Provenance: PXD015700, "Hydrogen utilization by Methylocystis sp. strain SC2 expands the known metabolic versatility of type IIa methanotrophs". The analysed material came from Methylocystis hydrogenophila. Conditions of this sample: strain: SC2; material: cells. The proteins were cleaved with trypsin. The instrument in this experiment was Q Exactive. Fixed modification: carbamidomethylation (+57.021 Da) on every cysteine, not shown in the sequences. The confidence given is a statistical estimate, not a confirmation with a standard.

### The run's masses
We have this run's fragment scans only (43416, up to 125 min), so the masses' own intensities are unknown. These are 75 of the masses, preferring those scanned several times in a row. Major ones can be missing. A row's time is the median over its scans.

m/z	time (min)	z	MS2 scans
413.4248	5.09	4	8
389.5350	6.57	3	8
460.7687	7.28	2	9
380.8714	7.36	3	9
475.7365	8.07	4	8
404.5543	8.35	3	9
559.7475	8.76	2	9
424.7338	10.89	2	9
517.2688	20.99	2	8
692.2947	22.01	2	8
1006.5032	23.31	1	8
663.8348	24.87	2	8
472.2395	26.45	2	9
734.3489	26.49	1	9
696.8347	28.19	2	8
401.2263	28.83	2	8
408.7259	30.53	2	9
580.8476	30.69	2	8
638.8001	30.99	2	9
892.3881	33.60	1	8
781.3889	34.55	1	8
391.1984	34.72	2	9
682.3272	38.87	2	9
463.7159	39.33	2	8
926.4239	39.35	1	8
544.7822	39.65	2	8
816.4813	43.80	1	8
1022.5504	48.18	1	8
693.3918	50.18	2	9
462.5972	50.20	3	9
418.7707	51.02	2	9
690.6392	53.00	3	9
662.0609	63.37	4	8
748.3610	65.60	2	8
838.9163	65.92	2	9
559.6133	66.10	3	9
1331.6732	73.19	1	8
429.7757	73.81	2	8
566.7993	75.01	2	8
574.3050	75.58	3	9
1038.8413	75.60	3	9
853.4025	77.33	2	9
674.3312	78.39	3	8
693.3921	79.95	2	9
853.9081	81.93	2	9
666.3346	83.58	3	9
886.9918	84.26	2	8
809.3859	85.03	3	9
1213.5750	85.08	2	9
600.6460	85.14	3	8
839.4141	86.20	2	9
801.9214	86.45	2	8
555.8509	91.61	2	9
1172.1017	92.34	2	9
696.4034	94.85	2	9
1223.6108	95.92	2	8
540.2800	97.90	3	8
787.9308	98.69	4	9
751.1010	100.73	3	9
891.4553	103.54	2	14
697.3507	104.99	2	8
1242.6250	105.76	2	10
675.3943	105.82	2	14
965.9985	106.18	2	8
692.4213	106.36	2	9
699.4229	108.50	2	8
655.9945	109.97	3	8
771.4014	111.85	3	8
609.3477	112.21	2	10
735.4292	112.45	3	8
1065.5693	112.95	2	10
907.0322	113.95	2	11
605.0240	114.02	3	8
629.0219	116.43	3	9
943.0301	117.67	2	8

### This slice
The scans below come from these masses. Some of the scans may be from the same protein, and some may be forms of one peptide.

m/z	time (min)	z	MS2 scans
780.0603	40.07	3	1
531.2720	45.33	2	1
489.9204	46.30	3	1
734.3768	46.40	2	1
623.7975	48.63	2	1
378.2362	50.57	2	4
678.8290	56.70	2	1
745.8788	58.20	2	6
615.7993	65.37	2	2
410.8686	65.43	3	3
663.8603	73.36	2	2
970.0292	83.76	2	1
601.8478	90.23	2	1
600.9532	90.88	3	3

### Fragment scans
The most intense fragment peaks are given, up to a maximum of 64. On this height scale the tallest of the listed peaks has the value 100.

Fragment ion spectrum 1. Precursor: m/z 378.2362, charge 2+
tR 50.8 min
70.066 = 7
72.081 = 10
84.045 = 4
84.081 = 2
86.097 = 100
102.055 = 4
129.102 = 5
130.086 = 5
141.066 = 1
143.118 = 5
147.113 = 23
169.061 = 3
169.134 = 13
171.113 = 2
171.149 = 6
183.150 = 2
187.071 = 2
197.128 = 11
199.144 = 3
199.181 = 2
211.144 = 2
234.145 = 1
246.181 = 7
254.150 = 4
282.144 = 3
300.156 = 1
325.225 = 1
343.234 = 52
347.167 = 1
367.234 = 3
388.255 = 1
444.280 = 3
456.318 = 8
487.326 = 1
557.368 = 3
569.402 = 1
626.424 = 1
Proposed sequence: EGLLPVK (0.99)
Peak annotations: 147.113 y(1)+, 246.181 y(2)+, 343.234 y(3)+, 456.318 y(4)+, 569.402 y(5)+, 626.424 y(6)+, 187.071 b(2)+, 300.156 b(3)+, 129.102 y(1)-H2O+, 130.086 y(1)-NH3+, 325.225 y(3)-H2O+, 169.061 b(2)-H2O+, 282.144 b(3)-H2O+, 102.055 a(1)+, 143.118 internal-GL-CO, 169.134 internal-PV-CO, 171.113 internal-GL, 183.150 internal-LP-CO, 197.128 internal-PV, 211.144 internal-LP, 70.066 imm. P, 72.081 imm. V, 84.045 imm. E-H2O, 84.081 imm. K-NH3, 86.097 imm. L/I

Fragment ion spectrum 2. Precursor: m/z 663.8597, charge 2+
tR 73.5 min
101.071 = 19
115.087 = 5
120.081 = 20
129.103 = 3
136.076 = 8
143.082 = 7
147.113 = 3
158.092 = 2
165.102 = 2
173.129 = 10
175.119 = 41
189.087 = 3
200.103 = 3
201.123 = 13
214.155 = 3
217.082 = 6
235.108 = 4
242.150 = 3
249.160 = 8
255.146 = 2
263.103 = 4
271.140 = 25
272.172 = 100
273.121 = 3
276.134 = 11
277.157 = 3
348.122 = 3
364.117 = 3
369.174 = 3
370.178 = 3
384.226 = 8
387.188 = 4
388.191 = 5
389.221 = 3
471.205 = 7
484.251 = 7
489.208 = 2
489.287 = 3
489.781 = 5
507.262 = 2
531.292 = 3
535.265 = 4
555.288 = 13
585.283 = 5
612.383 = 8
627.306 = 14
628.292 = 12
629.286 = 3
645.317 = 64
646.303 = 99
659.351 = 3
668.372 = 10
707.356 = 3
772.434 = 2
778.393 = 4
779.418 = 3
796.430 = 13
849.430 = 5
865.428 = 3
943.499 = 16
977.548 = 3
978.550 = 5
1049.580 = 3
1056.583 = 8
Proposed sequence: unidentified

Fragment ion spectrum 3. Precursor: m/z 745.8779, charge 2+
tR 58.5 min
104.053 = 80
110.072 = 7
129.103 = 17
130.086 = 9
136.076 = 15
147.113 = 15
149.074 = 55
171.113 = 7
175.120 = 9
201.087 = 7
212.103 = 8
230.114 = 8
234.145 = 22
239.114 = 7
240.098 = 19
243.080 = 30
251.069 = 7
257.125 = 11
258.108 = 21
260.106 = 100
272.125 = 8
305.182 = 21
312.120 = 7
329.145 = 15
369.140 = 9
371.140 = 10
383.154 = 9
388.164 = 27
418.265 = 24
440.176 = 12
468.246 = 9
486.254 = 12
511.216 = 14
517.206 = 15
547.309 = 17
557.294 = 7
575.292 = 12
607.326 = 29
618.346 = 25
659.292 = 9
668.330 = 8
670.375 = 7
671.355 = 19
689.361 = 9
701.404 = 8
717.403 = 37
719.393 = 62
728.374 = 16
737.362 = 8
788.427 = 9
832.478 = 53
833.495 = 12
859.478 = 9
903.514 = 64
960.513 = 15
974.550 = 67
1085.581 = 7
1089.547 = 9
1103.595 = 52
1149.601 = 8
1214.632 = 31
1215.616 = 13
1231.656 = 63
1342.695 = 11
Proposed sequence: MQQEAALTAELASK (0.99)
Peak annotations: 147.113 y(1)+, 234.145 y(2)+, 305.182 y(3)+, 418.265 y(4)+, 547.309 y(5)+, 618.346 y(6)+, 719.393 y(7)+, 832.478 y(8)+, 903.514 y(9)+, 974.550 y(10)+, 1103.595 y(11)+, 1231.656 y(12)+, 260.106 b(2)+, 388.164 b(3)+, 517.206 b(4)+, 129.103 y(1)-H2O+, 130.086 y(1)-NH3+, 1085.581 y(11)-H2O+, 1214.632 y(12)-NH3+, 607.326 y(12)-H2O++, 1342.695 y(13)-NH3+, 671.355 y(13)-H2O++, 243.080 b(2)-NH3+, 371.140 b(3)-NH3+, 737.362 parent-NH3++, 201.087 internal-EA, 230.114 internal-QE-CO, 240.098 internal-QE-H2O, 257.125 internal-QQ, 258.108 internal-QE, 272.125 internal-EAA, 329.145 internal-QEA, 104.053 imm. M

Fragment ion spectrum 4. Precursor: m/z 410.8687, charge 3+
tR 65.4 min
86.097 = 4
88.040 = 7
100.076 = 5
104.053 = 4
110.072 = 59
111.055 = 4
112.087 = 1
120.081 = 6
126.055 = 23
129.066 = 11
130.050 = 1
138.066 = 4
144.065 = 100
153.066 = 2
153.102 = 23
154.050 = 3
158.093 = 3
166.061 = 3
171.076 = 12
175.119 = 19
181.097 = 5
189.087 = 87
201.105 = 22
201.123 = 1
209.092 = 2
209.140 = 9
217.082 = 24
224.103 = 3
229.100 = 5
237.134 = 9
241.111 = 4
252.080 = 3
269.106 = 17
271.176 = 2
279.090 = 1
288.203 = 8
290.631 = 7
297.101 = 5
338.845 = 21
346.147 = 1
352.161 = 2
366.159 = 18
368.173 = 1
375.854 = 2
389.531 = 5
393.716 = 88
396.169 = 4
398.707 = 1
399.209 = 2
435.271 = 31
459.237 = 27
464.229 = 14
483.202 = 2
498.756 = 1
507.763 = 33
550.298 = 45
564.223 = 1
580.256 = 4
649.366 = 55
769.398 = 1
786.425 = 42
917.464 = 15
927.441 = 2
Proposed sequence: DTPMHVDFLR (0.99)
Peak annotations: 175.119 y(1)+, 288.203 y(2)+, 435.271 y(3)+, 550.298 y(4)+, 649.366 y(5)+, 786.425 y(6)+, 393.716 y(6)++, 917.464 y(7)+, 459.237 y(7)++, 507.763 y(8)++, 338.845 y(8)+++, 217.082 b(2)+, 158.093 y(1)-NH3+, 271.176 y(2)-NH3+, 769.398 y(6)-NH3+, 498.756 y(8)-H2O++, 564.223 b(5)-H2O+, 88.040 a(1)+, 189.087 a(2)+, 201.105 internal-PM-CO, 209.140 internal-HV-CO, 229.100 internal-PM, 237.134 internal-HV, 241.111 internal-MH-CO, 269.106 internal-MH, 352.161 internal-HVD, 366.159 internal-PMH, 368.173 internal-MHV, 483.202 internal-MHVD, 580.256 internal-PMHVD, 86.097 imm. L/I, 104.053 imm. M, 110.072 imm. H, 112.087 imm. R-NH3, 120.081 imm. F

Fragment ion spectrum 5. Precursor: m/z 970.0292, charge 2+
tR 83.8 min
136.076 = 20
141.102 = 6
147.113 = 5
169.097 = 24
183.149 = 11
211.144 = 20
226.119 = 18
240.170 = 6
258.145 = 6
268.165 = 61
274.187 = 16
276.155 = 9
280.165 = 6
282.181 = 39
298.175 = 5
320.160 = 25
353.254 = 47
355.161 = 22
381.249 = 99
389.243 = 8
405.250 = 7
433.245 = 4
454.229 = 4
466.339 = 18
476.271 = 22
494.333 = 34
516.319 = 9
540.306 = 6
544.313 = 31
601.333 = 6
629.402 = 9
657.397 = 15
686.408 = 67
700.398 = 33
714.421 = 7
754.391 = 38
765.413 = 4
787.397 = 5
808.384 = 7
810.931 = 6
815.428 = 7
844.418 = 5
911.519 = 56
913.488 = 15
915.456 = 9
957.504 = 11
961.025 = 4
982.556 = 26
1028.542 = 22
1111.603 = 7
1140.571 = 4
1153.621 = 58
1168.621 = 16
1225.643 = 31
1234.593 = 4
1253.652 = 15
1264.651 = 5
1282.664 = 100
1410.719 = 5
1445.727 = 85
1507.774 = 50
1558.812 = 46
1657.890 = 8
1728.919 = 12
Proposed sequence: IPAVLYGGGEAPQPLSLEK (0.99)
Peak annotations: 147.113 y(1)+, 276.155 y(2)+, 389.243 y(3)+, 476.271 y(4)+, 686.408 y(6)+, 911.519 y(8)+, 982.556 y(9)+, 1111.603 y(10)+, 1168.621 y(11)+, 1225.643 y(12)+, 1282.664 y(13)+, 1445.727 y(14)+, 1558.812 y(15)+, 1657.890 y(16)+, 1728.919 y(17)+, 913.488 y(18)++, 211.144 b(2)+, 282.181 b(3)+, 381.249 b(4)+, 494.333 b(5)+, 657.397 b(6)+, 714.421 b(7)+, 957.504 b(10)+, 1028.542 b(11)+, 1253.652 b(13)+, 258.145 y(2)-H2O+, 1264.651 y(13)-H2O+, 183.149 a(2)+, 353.254 a(4)+, 466.339 a(5)+, 629.402 a(6)+, 961.025 parent-H2O++, 141.102 internal-PA-CO, 169.097 internal-PA, 226.119 internal-PQ, 268.165 internal-PAV, 280.165 internal-PLS-H2O, 298.175 internal-PLS, 355.161 internal-GEAP, 433.245 internal-VLYG, 540.306 internal-PLSLE, 544.313 internal-PAVLY, 601.333 internal-PAVLYG, 136.076 imm. Y

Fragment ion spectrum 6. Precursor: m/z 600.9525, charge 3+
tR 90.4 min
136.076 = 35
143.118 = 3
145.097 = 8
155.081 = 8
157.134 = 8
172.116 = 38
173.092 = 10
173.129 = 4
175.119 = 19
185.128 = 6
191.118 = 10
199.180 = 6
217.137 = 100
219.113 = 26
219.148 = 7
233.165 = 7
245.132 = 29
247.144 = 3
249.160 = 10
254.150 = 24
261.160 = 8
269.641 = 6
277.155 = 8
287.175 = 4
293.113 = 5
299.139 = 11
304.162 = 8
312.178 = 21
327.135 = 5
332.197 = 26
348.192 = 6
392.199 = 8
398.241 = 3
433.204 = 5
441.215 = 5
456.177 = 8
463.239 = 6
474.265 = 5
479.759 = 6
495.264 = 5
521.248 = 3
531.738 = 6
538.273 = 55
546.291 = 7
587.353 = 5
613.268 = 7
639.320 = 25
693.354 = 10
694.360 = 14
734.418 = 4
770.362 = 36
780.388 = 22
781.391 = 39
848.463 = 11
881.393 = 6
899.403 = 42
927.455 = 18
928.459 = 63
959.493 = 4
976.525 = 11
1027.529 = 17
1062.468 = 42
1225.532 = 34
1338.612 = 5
Proposed sequence: unassigned
Several fragments fit a peptide of similar m/z: ILQNFLDLAR (2+, m/z 601.85): 175.119 y(1)+, 474.265 y(4)+, 587.353 y(5)+, 734.418 y(6)+, 848.463 y(7)+, 976.525 y(8)+

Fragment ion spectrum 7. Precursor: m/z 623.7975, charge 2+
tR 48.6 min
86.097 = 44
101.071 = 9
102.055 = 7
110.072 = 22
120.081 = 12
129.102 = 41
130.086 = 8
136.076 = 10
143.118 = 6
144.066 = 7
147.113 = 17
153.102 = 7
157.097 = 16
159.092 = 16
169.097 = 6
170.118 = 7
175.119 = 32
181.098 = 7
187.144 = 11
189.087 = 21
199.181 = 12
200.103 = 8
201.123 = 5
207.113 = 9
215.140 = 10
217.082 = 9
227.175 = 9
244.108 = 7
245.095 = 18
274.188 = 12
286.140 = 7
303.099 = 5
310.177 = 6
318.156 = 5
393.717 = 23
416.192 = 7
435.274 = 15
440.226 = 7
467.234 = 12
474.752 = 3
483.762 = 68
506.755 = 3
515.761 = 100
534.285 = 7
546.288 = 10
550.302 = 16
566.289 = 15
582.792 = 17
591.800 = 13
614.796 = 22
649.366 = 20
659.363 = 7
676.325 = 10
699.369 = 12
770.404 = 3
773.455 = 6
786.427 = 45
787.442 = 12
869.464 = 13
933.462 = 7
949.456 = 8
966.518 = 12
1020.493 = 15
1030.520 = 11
Against scan 4, the neutral mass is about 16.00 Da heavier. Shared peaks include scan 4's b(2)+, y(1)+, y(3)+, y(4)+, y(5)+, y(6)+ and y(6)++. Shifted by that mass, divided by the ion's charge: that scan's y(7)+ to 933.462, y(7)++ to 467.234, y(8)++ to 515.761.
Proposed sequence: DTPM(+15.99)HVDFLR (0.99)
Peak annotations: 175.119 y(1)+, 435.274 y(3)+, 550.302 y(4)+, 649.366 y(5)+, 786.427 y(6)+, 393.717 y(6)++, 933.462 y(7)+, 467.234 y(7)++, 1030.520 y(8)+, 515.761 y(8)++, 566.289 y(9)++, 217.082 b(2)+, 869.464 y(7)-CH4SO+, 966.518 y(8)-CH4SO+, 483.762 y(8)-CH4SO++, 506.755 y(8)-H2O++, 534.285 y(9)-CH4SO++, 189.087 a(2)+, 286.140 a(3)+, 591.800 parent-CH4SO++, 614.796 parent-H2O++, 245.095 internal-PM(+15.99), 86.097 imm. L/I, 110.072 imm. H, 120.081 imm. F

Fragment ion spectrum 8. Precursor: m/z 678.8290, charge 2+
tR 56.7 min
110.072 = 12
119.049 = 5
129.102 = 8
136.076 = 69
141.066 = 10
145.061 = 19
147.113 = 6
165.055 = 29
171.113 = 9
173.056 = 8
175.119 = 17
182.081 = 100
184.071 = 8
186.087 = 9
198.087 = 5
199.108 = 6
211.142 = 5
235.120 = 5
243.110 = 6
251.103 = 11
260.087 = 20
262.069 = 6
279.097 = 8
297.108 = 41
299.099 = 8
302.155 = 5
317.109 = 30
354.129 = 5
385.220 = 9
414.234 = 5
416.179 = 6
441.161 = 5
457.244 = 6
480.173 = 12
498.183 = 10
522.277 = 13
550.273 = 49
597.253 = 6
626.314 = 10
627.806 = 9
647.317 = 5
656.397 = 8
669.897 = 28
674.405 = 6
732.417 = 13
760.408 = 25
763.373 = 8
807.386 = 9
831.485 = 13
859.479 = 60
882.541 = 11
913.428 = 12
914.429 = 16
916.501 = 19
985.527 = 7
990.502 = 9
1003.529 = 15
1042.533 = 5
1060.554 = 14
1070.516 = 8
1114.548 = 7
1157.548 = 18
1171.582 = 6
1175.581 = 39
Proposed sequence: GGAGGIHPLVGSGDY (0.99)
Peak annotations: 182.081 y(1)+, 297.108 y(2)+, 354.129 y(3)+, 441.161 y(4)+, 498.183 y(5)+, 597.253 y(6)+, 807.386 y(8)+, 1114.548 y(11)+, 1171.582 y(12)+, 186.087 b(3)+, 243.110 b(4)+, 550.273 b(7)+, 760.408 b(9)+, 859.479 b(10)+, 916.501 b(11)+, 1003.529 b(12)+, 1060.554 b(13)+, 1175.581 b(14)+, 279.097 y(2)-H2O+, 480.173 y(5)-H2O+, 985.527 b(12)-H2O+, 1042.533 b(13)-H2O+, 522.277 a(7)+, 732.417 a(9)+, 831.485 a(10)+, 145.061 internal-GS, 171.113 internal-GI, 173.056 internal-GD, 211.142 internal-PL, 235.120 internal-HP, 260.087 internal-SGD, 317.109 internal-GSGD, 110.072 imm. H, 136.076 imm. Y

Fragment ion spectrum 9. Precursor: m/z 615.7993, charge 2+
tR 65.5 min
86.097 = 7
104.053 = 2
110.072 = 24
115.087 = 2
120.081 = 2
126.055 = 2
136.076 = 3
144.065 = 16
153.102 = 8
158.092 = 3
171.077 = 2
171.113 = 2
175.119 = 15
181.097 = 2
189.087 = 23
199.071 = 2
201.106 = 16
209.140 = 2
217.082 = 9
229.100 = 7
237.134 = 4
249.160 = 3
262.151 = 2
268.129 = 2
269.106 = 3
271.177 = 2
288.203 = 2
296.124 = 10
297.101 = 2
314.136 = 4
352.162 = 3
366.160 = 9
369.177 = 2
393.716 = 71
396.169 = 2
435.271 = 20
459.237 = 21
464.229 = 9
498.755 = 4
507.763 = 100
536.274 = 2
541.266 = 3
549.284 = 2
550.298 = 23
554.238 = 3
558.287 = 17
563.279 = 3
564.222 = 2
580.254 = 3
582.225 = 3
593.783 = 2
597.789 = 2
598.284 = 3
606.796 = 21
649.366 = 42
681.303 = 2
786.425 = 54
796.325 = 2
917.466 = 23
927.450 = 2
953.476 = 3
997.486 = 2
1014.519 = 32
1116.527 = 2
Same neutral mass as scan 4, in a different charge state and at about the same time. Recurring here: scan 4's y(3)+, y(4)+, y(5)+, y(6)+, y(6)++, y(7)+, y(7)++ and y(8)++.
Proposed sequence: DTPMHVDFLR (0.99)
Peak annotations: 175.119 y(1)+, 288.203 y(2)+, 435.271 y(3)+, 550.298 y(4)+, 649.366 y(5)+, 786.425 y(6)+, 393.716 y(6)++, 917.466 y(7)+, 459.237 y(7)++, 1014.519 y(8)+, 507.763 y(8)++, 558.287 y(9)++, 217.082 b(2)+, 314.136 b(3)+, 681.303 b(6)+, 796.325 b(7)+, 158.092 y(1)-NH3+, 271.177 y(2)-NH3+, 997.486 y(8)-NH3+, 498.755 y(8)-H2O++, 549.284 y(9)-H2O++, 199.071 b(2)-H2O+, 296.124 b(3)-H2O+, 564.222 b(5)-H2O+, 189.087 a(2)+, 606.796 parent-H2O++, 201.106 internal-PM-CO, 209.140 internal-HV-CO, 229.100 internal-PM, 237.134 internal-HV, 269.106 internal-MH, 352.162 internal-HVD, 366.160 internal-PMH, 580.254 internal-PMHVD, 86.097 imm. L/I, 104.053 imm. M, 110.072 imm. H, 120.081 imm. F

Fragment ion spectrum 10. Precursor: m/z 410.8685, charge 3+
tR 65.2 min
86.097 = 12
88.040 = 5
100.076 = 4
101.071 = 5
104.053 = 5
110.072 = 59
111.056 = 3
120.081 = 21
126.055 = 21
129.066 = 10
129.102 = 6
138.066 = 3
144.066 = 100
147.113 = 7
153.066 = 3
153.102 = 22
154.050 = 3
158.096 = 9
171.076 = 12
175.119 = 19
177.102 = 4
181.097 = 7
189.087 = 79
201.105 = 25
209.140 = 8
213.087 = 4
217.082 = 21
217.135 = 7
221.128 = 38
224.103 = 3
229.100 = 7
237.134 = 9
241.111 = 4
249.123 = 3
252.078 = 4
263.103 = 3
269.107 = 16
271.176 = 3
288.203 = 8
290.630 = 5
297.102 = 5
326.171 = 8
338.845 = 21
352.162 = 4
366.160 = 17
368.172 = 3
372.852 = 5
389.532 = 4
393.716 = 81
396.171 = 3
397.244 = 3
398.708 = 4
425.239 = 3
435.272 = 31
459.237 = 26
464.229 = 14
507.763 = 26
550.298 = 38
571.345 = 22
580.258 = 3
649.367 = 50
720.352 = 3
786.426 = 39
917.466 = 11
The same neutral mass as scan 9, at another charge and at about the same time. Shared peaks include scan 9's y(3)+, y(4)+, y(5)+, y(6)+, y(6)++, y(7)+, y(7)++ and y(8)++.
Proposed sequence: DTPMHVDFLR (0.99)
Peak annotations: 175.119 y(1)+, 288.203 y(2)+, 435.272 y(3)+, 550.298 y(4)+, 649.367 y(5)+, 786.426 y(6)+, 393.716 y(6)++, 917.466 y(7)+, 459.237 y(7)++, 507.763 y(8)++, 338.845 y(8)+++, 217.082 b(2)+, 271.176 y(2)-NH3+, 88.040 a(1)+, 189.087 a(2)+, 201.105 internal-PM-CO, 209.140 internal-HV-CO, 229.100 internal-PM, 237.134 internal-HV, 241.111 internal-MH-CO, 263.103 internal-DF, 269.107 internal-MH, 352.162 internal-HVD, 366.160 internal-PMH, 368.172 internal-MHV, 580.258 internal-PMHVD, 86.097 imm. L/I, 104.053 imm. M, 110.072 imm. H, 120.081 imm. F

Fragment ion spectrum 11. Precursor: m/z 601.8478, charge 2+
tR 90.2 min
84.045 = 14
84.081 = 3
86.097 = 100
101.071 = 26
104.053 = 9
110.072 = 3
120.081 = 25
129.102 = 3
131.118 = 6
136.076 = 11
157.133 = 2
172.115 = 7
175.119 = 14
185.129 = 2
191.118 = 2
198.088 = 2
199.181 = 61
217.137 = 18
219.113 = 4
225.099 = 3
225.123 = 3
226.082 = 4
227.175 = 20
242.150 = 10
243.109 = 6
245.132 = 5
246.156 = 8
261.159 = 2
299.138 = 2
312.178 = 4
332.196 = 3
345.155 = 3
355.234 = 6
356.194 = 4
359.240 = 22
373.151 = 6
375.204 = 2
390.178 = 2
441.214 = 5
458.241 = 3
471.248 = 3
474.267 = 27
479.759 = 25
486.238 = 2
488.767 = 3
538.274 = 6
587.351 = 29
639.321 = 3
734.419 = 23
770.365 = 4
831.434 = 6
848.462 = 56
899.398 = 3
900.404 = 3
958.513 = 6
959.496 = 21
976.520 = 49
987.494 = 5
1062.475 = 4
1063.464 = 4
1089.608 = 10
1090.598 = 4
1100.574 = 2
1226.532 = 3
Proposed sequence: ILQNFLDLAR (0.99)
Peak annotations: 175.119 y(1)+, 246.156 y(2)+, 359.240 y(3)+, 474.267 y(4)+, 587.351 y(5)+, 734.419 y(6)+, 848.462 y(7)+, 976.520 y(8)+, 488.767 y(8)++, 1089.608 y(9)+, 227.175 b(2)+, 355.234 b(3)+, 831.434 y(7)-NH3+, 958.513 y(8)-H2O+, 959.496 y(8)-NH3+, 479.759 y(8)-H2O++, 199.181 a(2)+, 157.133 internal-LA-CO, 185.129 internal-LA, 242.150 internal-LQ, 243.109 internal-QN, 261.159 internal-FL, 356.194 internal-LQN, 375.204 internal-NFL, 390.178 internal-QNF, 84.045 imm. Q-NH3, 86.097 imm. L/I, 101.071 imm. Q, 120.081 imm. F

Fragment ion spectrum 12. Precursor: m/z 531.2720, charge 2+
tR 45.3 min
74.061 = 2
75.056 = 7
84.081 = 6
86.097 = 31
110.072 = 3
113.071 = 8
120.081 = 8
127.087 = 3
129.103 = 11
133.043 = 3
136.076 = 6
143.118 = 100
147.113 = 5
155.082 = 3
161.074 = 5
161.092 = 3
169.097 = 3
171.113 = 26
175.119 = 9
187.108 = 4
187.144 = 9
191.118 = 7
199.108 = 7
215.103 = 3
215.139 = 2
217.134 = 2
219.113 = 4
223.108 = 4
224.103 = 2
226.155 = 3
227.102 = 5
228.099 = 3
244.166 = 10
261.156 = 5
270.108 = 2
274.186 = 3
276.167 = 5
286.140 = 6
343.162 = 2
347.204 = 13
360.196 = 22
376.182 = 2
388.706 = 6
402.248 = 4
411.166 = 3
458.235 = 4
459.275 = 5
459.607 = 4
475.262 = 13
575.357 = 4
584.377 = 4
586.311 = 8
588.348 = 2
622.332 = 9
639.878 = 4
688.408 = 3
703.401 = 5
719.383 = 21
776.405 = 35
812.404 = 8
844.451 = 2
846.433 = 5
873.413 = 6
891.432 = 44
Proposed sequence: GIDGPFQATR (0.99)
Peak annotations: 175.119 y(1)+, 276.167 y(2)+, 347.204 y(3)+, 475.262 y(4)+, 622.332 y(5)+, 719.383 y(6)+, 360.196 y(6)++, 776.405 y(7)+, 388.706 y(7)++, 891.432 y(8)+, 171.113 b(2)+, 286.140 b(3)+, 343.162 b(4)+, 458.235 y(4)-NH3+, 143.118 a(2)+, 127.087 internal-GP-CO, 155.082 internal-GP, 270.108 internal-DGP, 74.061 imm. T, 86.097 imm. L/I, 120.081 imm. F

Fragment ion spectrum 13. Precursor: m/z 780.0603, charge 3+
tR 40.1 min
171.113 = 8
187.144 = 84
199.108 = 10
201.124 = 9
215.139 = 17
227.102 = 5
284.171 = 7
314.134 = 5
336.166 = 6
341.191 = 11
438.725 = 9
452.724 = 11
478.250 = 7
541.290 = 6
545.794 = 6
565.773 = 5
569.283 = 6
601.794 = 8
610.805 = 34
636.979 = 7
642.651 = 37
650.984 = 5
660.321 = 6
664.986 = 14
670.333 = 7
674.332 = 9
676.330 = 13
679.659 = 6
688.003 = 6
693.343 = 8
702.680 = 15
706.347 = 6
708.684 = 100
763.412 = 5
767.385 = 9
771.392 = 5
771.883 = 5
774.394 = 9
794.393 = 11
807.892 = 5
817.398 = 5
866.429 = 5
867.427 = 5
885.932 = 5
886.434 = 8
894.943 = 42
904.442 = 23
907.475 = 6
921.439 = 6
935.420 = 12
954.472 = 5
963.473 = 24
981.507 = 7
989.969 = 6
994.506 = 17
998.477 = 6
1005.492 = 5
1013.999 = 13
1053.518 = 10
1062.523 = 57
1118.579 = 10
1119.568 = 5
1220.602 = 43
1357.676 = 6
Proposed sequence: TLPTHGVQFHPESITSQHGHK (0.99)
Peak annotations: 284.171 y(2)+, 341.191 y(3)+, 478.250 y(4)+, 693.343 y(6)+, 794.393 y(7)+, 907.475 y(8)+, 994.506 y(9)+, 1220.602 y(11)+, 610.805 y(11)++, 1357.676 y(12)+, 866.429 y(15)++, 894.943 y(16)++, 963.473 y(17)++, 1013.999 y(18)++, 676.330 y(18)+++, 1062.523 y(19)++, 708.684 y(19)+++, 215.139 b(2)+, 981.507 b(9)+, 1118.579 b(10)+, 601.794 y(11)-H2O++, 670.333 y(12)-H2O++, 807.892 y(14)-H2O++, 885.932 y(16)-H2O++, 886.434 y(16)-NH3++, 954.472 y(17)-H2O++, 1005.492 y(18)-NH3++, 1053.518 y(19)-H2O++, 187.144 a(2)+, 774.394 parent-NH3+++, 171.113 internal-PT-CO, 199.108 internal-PT, 201.124 internal-SI, 227.102 internal-PE, 314.134 internal-PES, 336.166 internal-PTH

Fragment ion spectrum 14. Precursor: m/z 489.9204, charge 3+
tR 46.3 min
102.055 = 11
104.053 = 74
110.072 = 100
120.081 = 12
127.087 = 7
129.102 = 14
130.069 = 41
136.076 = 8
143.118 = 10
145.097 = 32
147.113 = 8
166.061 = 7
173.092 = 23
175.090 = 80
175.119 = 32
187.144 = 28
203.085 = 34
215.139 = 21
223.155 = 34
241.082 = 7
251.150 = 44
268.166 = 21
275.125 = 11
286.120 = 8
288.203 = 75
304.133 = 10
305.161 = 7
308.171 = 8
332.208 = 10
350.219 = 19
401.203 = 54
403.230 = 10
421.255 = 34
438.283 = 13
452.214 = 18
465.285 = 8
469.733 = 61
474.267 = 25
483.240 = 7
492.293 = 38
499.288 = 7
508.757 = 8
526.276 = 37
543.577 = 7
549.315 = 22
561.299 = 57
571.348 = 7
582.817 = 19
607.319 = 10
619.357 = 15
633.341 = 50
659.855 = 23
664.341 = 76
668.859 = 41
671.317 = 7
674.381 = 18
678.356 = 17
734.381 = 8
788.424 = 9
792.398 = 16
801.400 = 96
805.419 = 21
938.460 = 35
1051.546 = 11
Proposed sequence: MATILHHGDAVFR (0.99)
Peak annotations: 175.119 y(1)+, 421.255 y(3)+, 492.293 y(4)+, 607.319 y(5)+, 664.341 y(6)+, 801.400 y(7)+, 401.203 y(7)++, 938.460 y(8)+, 469.733 y(8)++, 1051.546 y(9)+, 526.276 y(9)++, 582.817 y(10)++, 633.341 y(11)++, 668.859 y(12)++, 203.085 b(2)+, 304.133 b(3)+, 305.161 y(2)-NH3+, 659.855 y(12)-H2O++, 286.120 b(3)-H2O+, 175.090 a(2)+, 734.381 parent++, 145.097 internal-AT-CO, 173.092 internal-AT, 187.144 internal-TI-CO, 215.139 internal-TI, 223.155 internal-LH-CO, 251.150 internal-LH, 275.125 internal-HH, 465.285 internal-TILH, 104.053 imm. M, 110.072 imm. H, 120.081 imm. F

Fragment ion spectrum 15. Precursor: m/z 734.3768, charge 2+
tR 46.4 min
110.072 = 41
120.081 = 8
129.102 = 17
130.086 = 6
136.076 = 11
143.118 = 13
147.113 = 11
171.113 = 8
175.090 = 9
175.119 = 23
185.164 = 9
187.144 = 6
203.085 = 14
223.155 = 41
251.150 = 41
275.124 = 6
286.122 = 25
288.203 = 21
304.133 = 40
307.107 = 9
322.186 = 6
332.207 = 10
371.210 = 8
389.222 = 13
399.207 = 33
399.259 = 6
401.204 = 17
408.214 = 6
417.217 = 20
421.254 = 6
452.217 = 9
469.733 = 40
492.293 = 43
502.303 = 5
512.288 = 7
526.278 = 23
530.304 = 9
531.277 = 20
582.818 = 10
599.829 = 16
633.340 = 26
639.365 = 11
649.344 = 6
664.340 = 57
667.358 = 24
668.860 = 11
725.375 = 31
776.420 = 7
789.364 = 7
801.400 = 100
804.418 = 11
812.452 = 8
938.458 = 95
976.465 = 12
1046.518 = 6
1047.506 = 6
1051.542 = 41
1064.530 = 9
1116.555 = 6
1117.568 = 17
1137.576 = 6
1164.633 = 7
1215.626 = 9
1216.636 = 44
The same neutral mass as scan 14, in a different charge state and at about the same time. Recurring here: that scan's y(7)++, y(8)+, y(8)++, y(9)+, y(9)++, y(10)++, y(11)++ and y(12)++.
Proposed sequence: MATILHHGDAVFR (0.99)
Peak annotations: 175.119 y(1)+, 322.186 y(2)+, 421.254 y(3)+, 492.293 y(4)+, 664.340 y(6)+, 801.400 y(7)+, 401.204 y(7)++, 938.458 y(8)+, 469.733 y(8)++, 1051.542 y(9)+, 526.278 y(9)++, 1164.633 y(10)+, 582.818 y(10)++, 633.340 y(11)++, 668.860 y(12)++, 203.085 b(2)+, 304.133 b(3)+, 417.217 b(4)+, 530.304 b(5)+, 667.358 b(6)+, 804.418 b(7)+, 976.465 b(9)+, 1047.506 b(10)+, 286.122 b(3)-H2O+, 399.207 b(4)-H2O+, 512.288 b(5)-H2O+, 649.344 b(6)-H2O+, 175.090 a(2)+, 389.222 a(4)+, 502.303 a(5)+, 639.365 a(6)+, 776.420 a(7)+, 725.375 parent-H2O++, 143.118 internal-AV-CO, 171.113 internal-AV, 223.155 internal-LH-CO, 251.150 internal-LH, 275.124 internal-HH, 399.259 internal-ATIL, 110.072 imm. H, 120.081 imm. F

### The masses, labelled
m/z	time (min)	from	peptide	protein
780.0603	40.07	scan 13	TLPTHGVQFHPESITSQHGHK	Aminodeoxychorismate/anthranilate synthase component II (A0ABX6EKN2)
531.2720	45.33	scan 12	GIDGPFQATR	a variant or close relative of Aminodeoxychorismate/anthranilate synthase component II (A0ABX6EKN2)
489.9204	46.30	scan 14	MATILHHGDAVFR	Aminodeoxychorismate/anthranilate synthase component II (A0ABX6EKN2)
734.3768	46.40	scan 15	MATILHHGDAVFR	Aminodeoxychorismate/anthranilate synthase component II (A0ABX6EKN2)
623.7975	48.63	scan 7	DTPM(+15.99)HVDFLR	rplY
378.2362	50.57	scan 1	EGLLPVK	rpsU
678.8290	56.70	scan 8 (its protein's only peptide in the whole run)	GGAGGIHPLVGSGDY	Uncharacterized protein (A0A3G8M5Y8) (rests on one peptide)
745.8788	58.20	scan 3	MQQEAALTAELASK	Phasin domain-containing protein (A0ABX6EDN2)
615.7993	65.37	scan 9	DTPMHVDFLR	rplY
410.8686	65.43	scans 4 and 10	DTPMHVDFLR	rplY
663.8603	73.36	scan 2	not assigned	-
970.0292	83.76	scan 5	IPAVLYGGGEAPQPLSLEK	rplY
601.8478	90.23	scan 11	ILQNFLDLAR	Aminodeoxychorismate/anthranilate synthase component II (A0ABX6EKN2)
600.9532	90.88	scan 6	not assigned	-

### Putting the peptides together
- Scans 4, 5, 7, 9 and 10: 2 peptides of Large ribosomal subunit protein bL25 (rplY, A0A3G8M7Y1, Methylocystis rosea). These scans cover residues 29-47 and 87-96 of its 213 residues.
- Scans 11, 12, 13, 14 and 15: 4 peptides of Aminodeoxychorismate/anthranilate synthase component II (F7D13_15185, A0ABX6EKN2, Methylocystis rosea) or of its close relatives.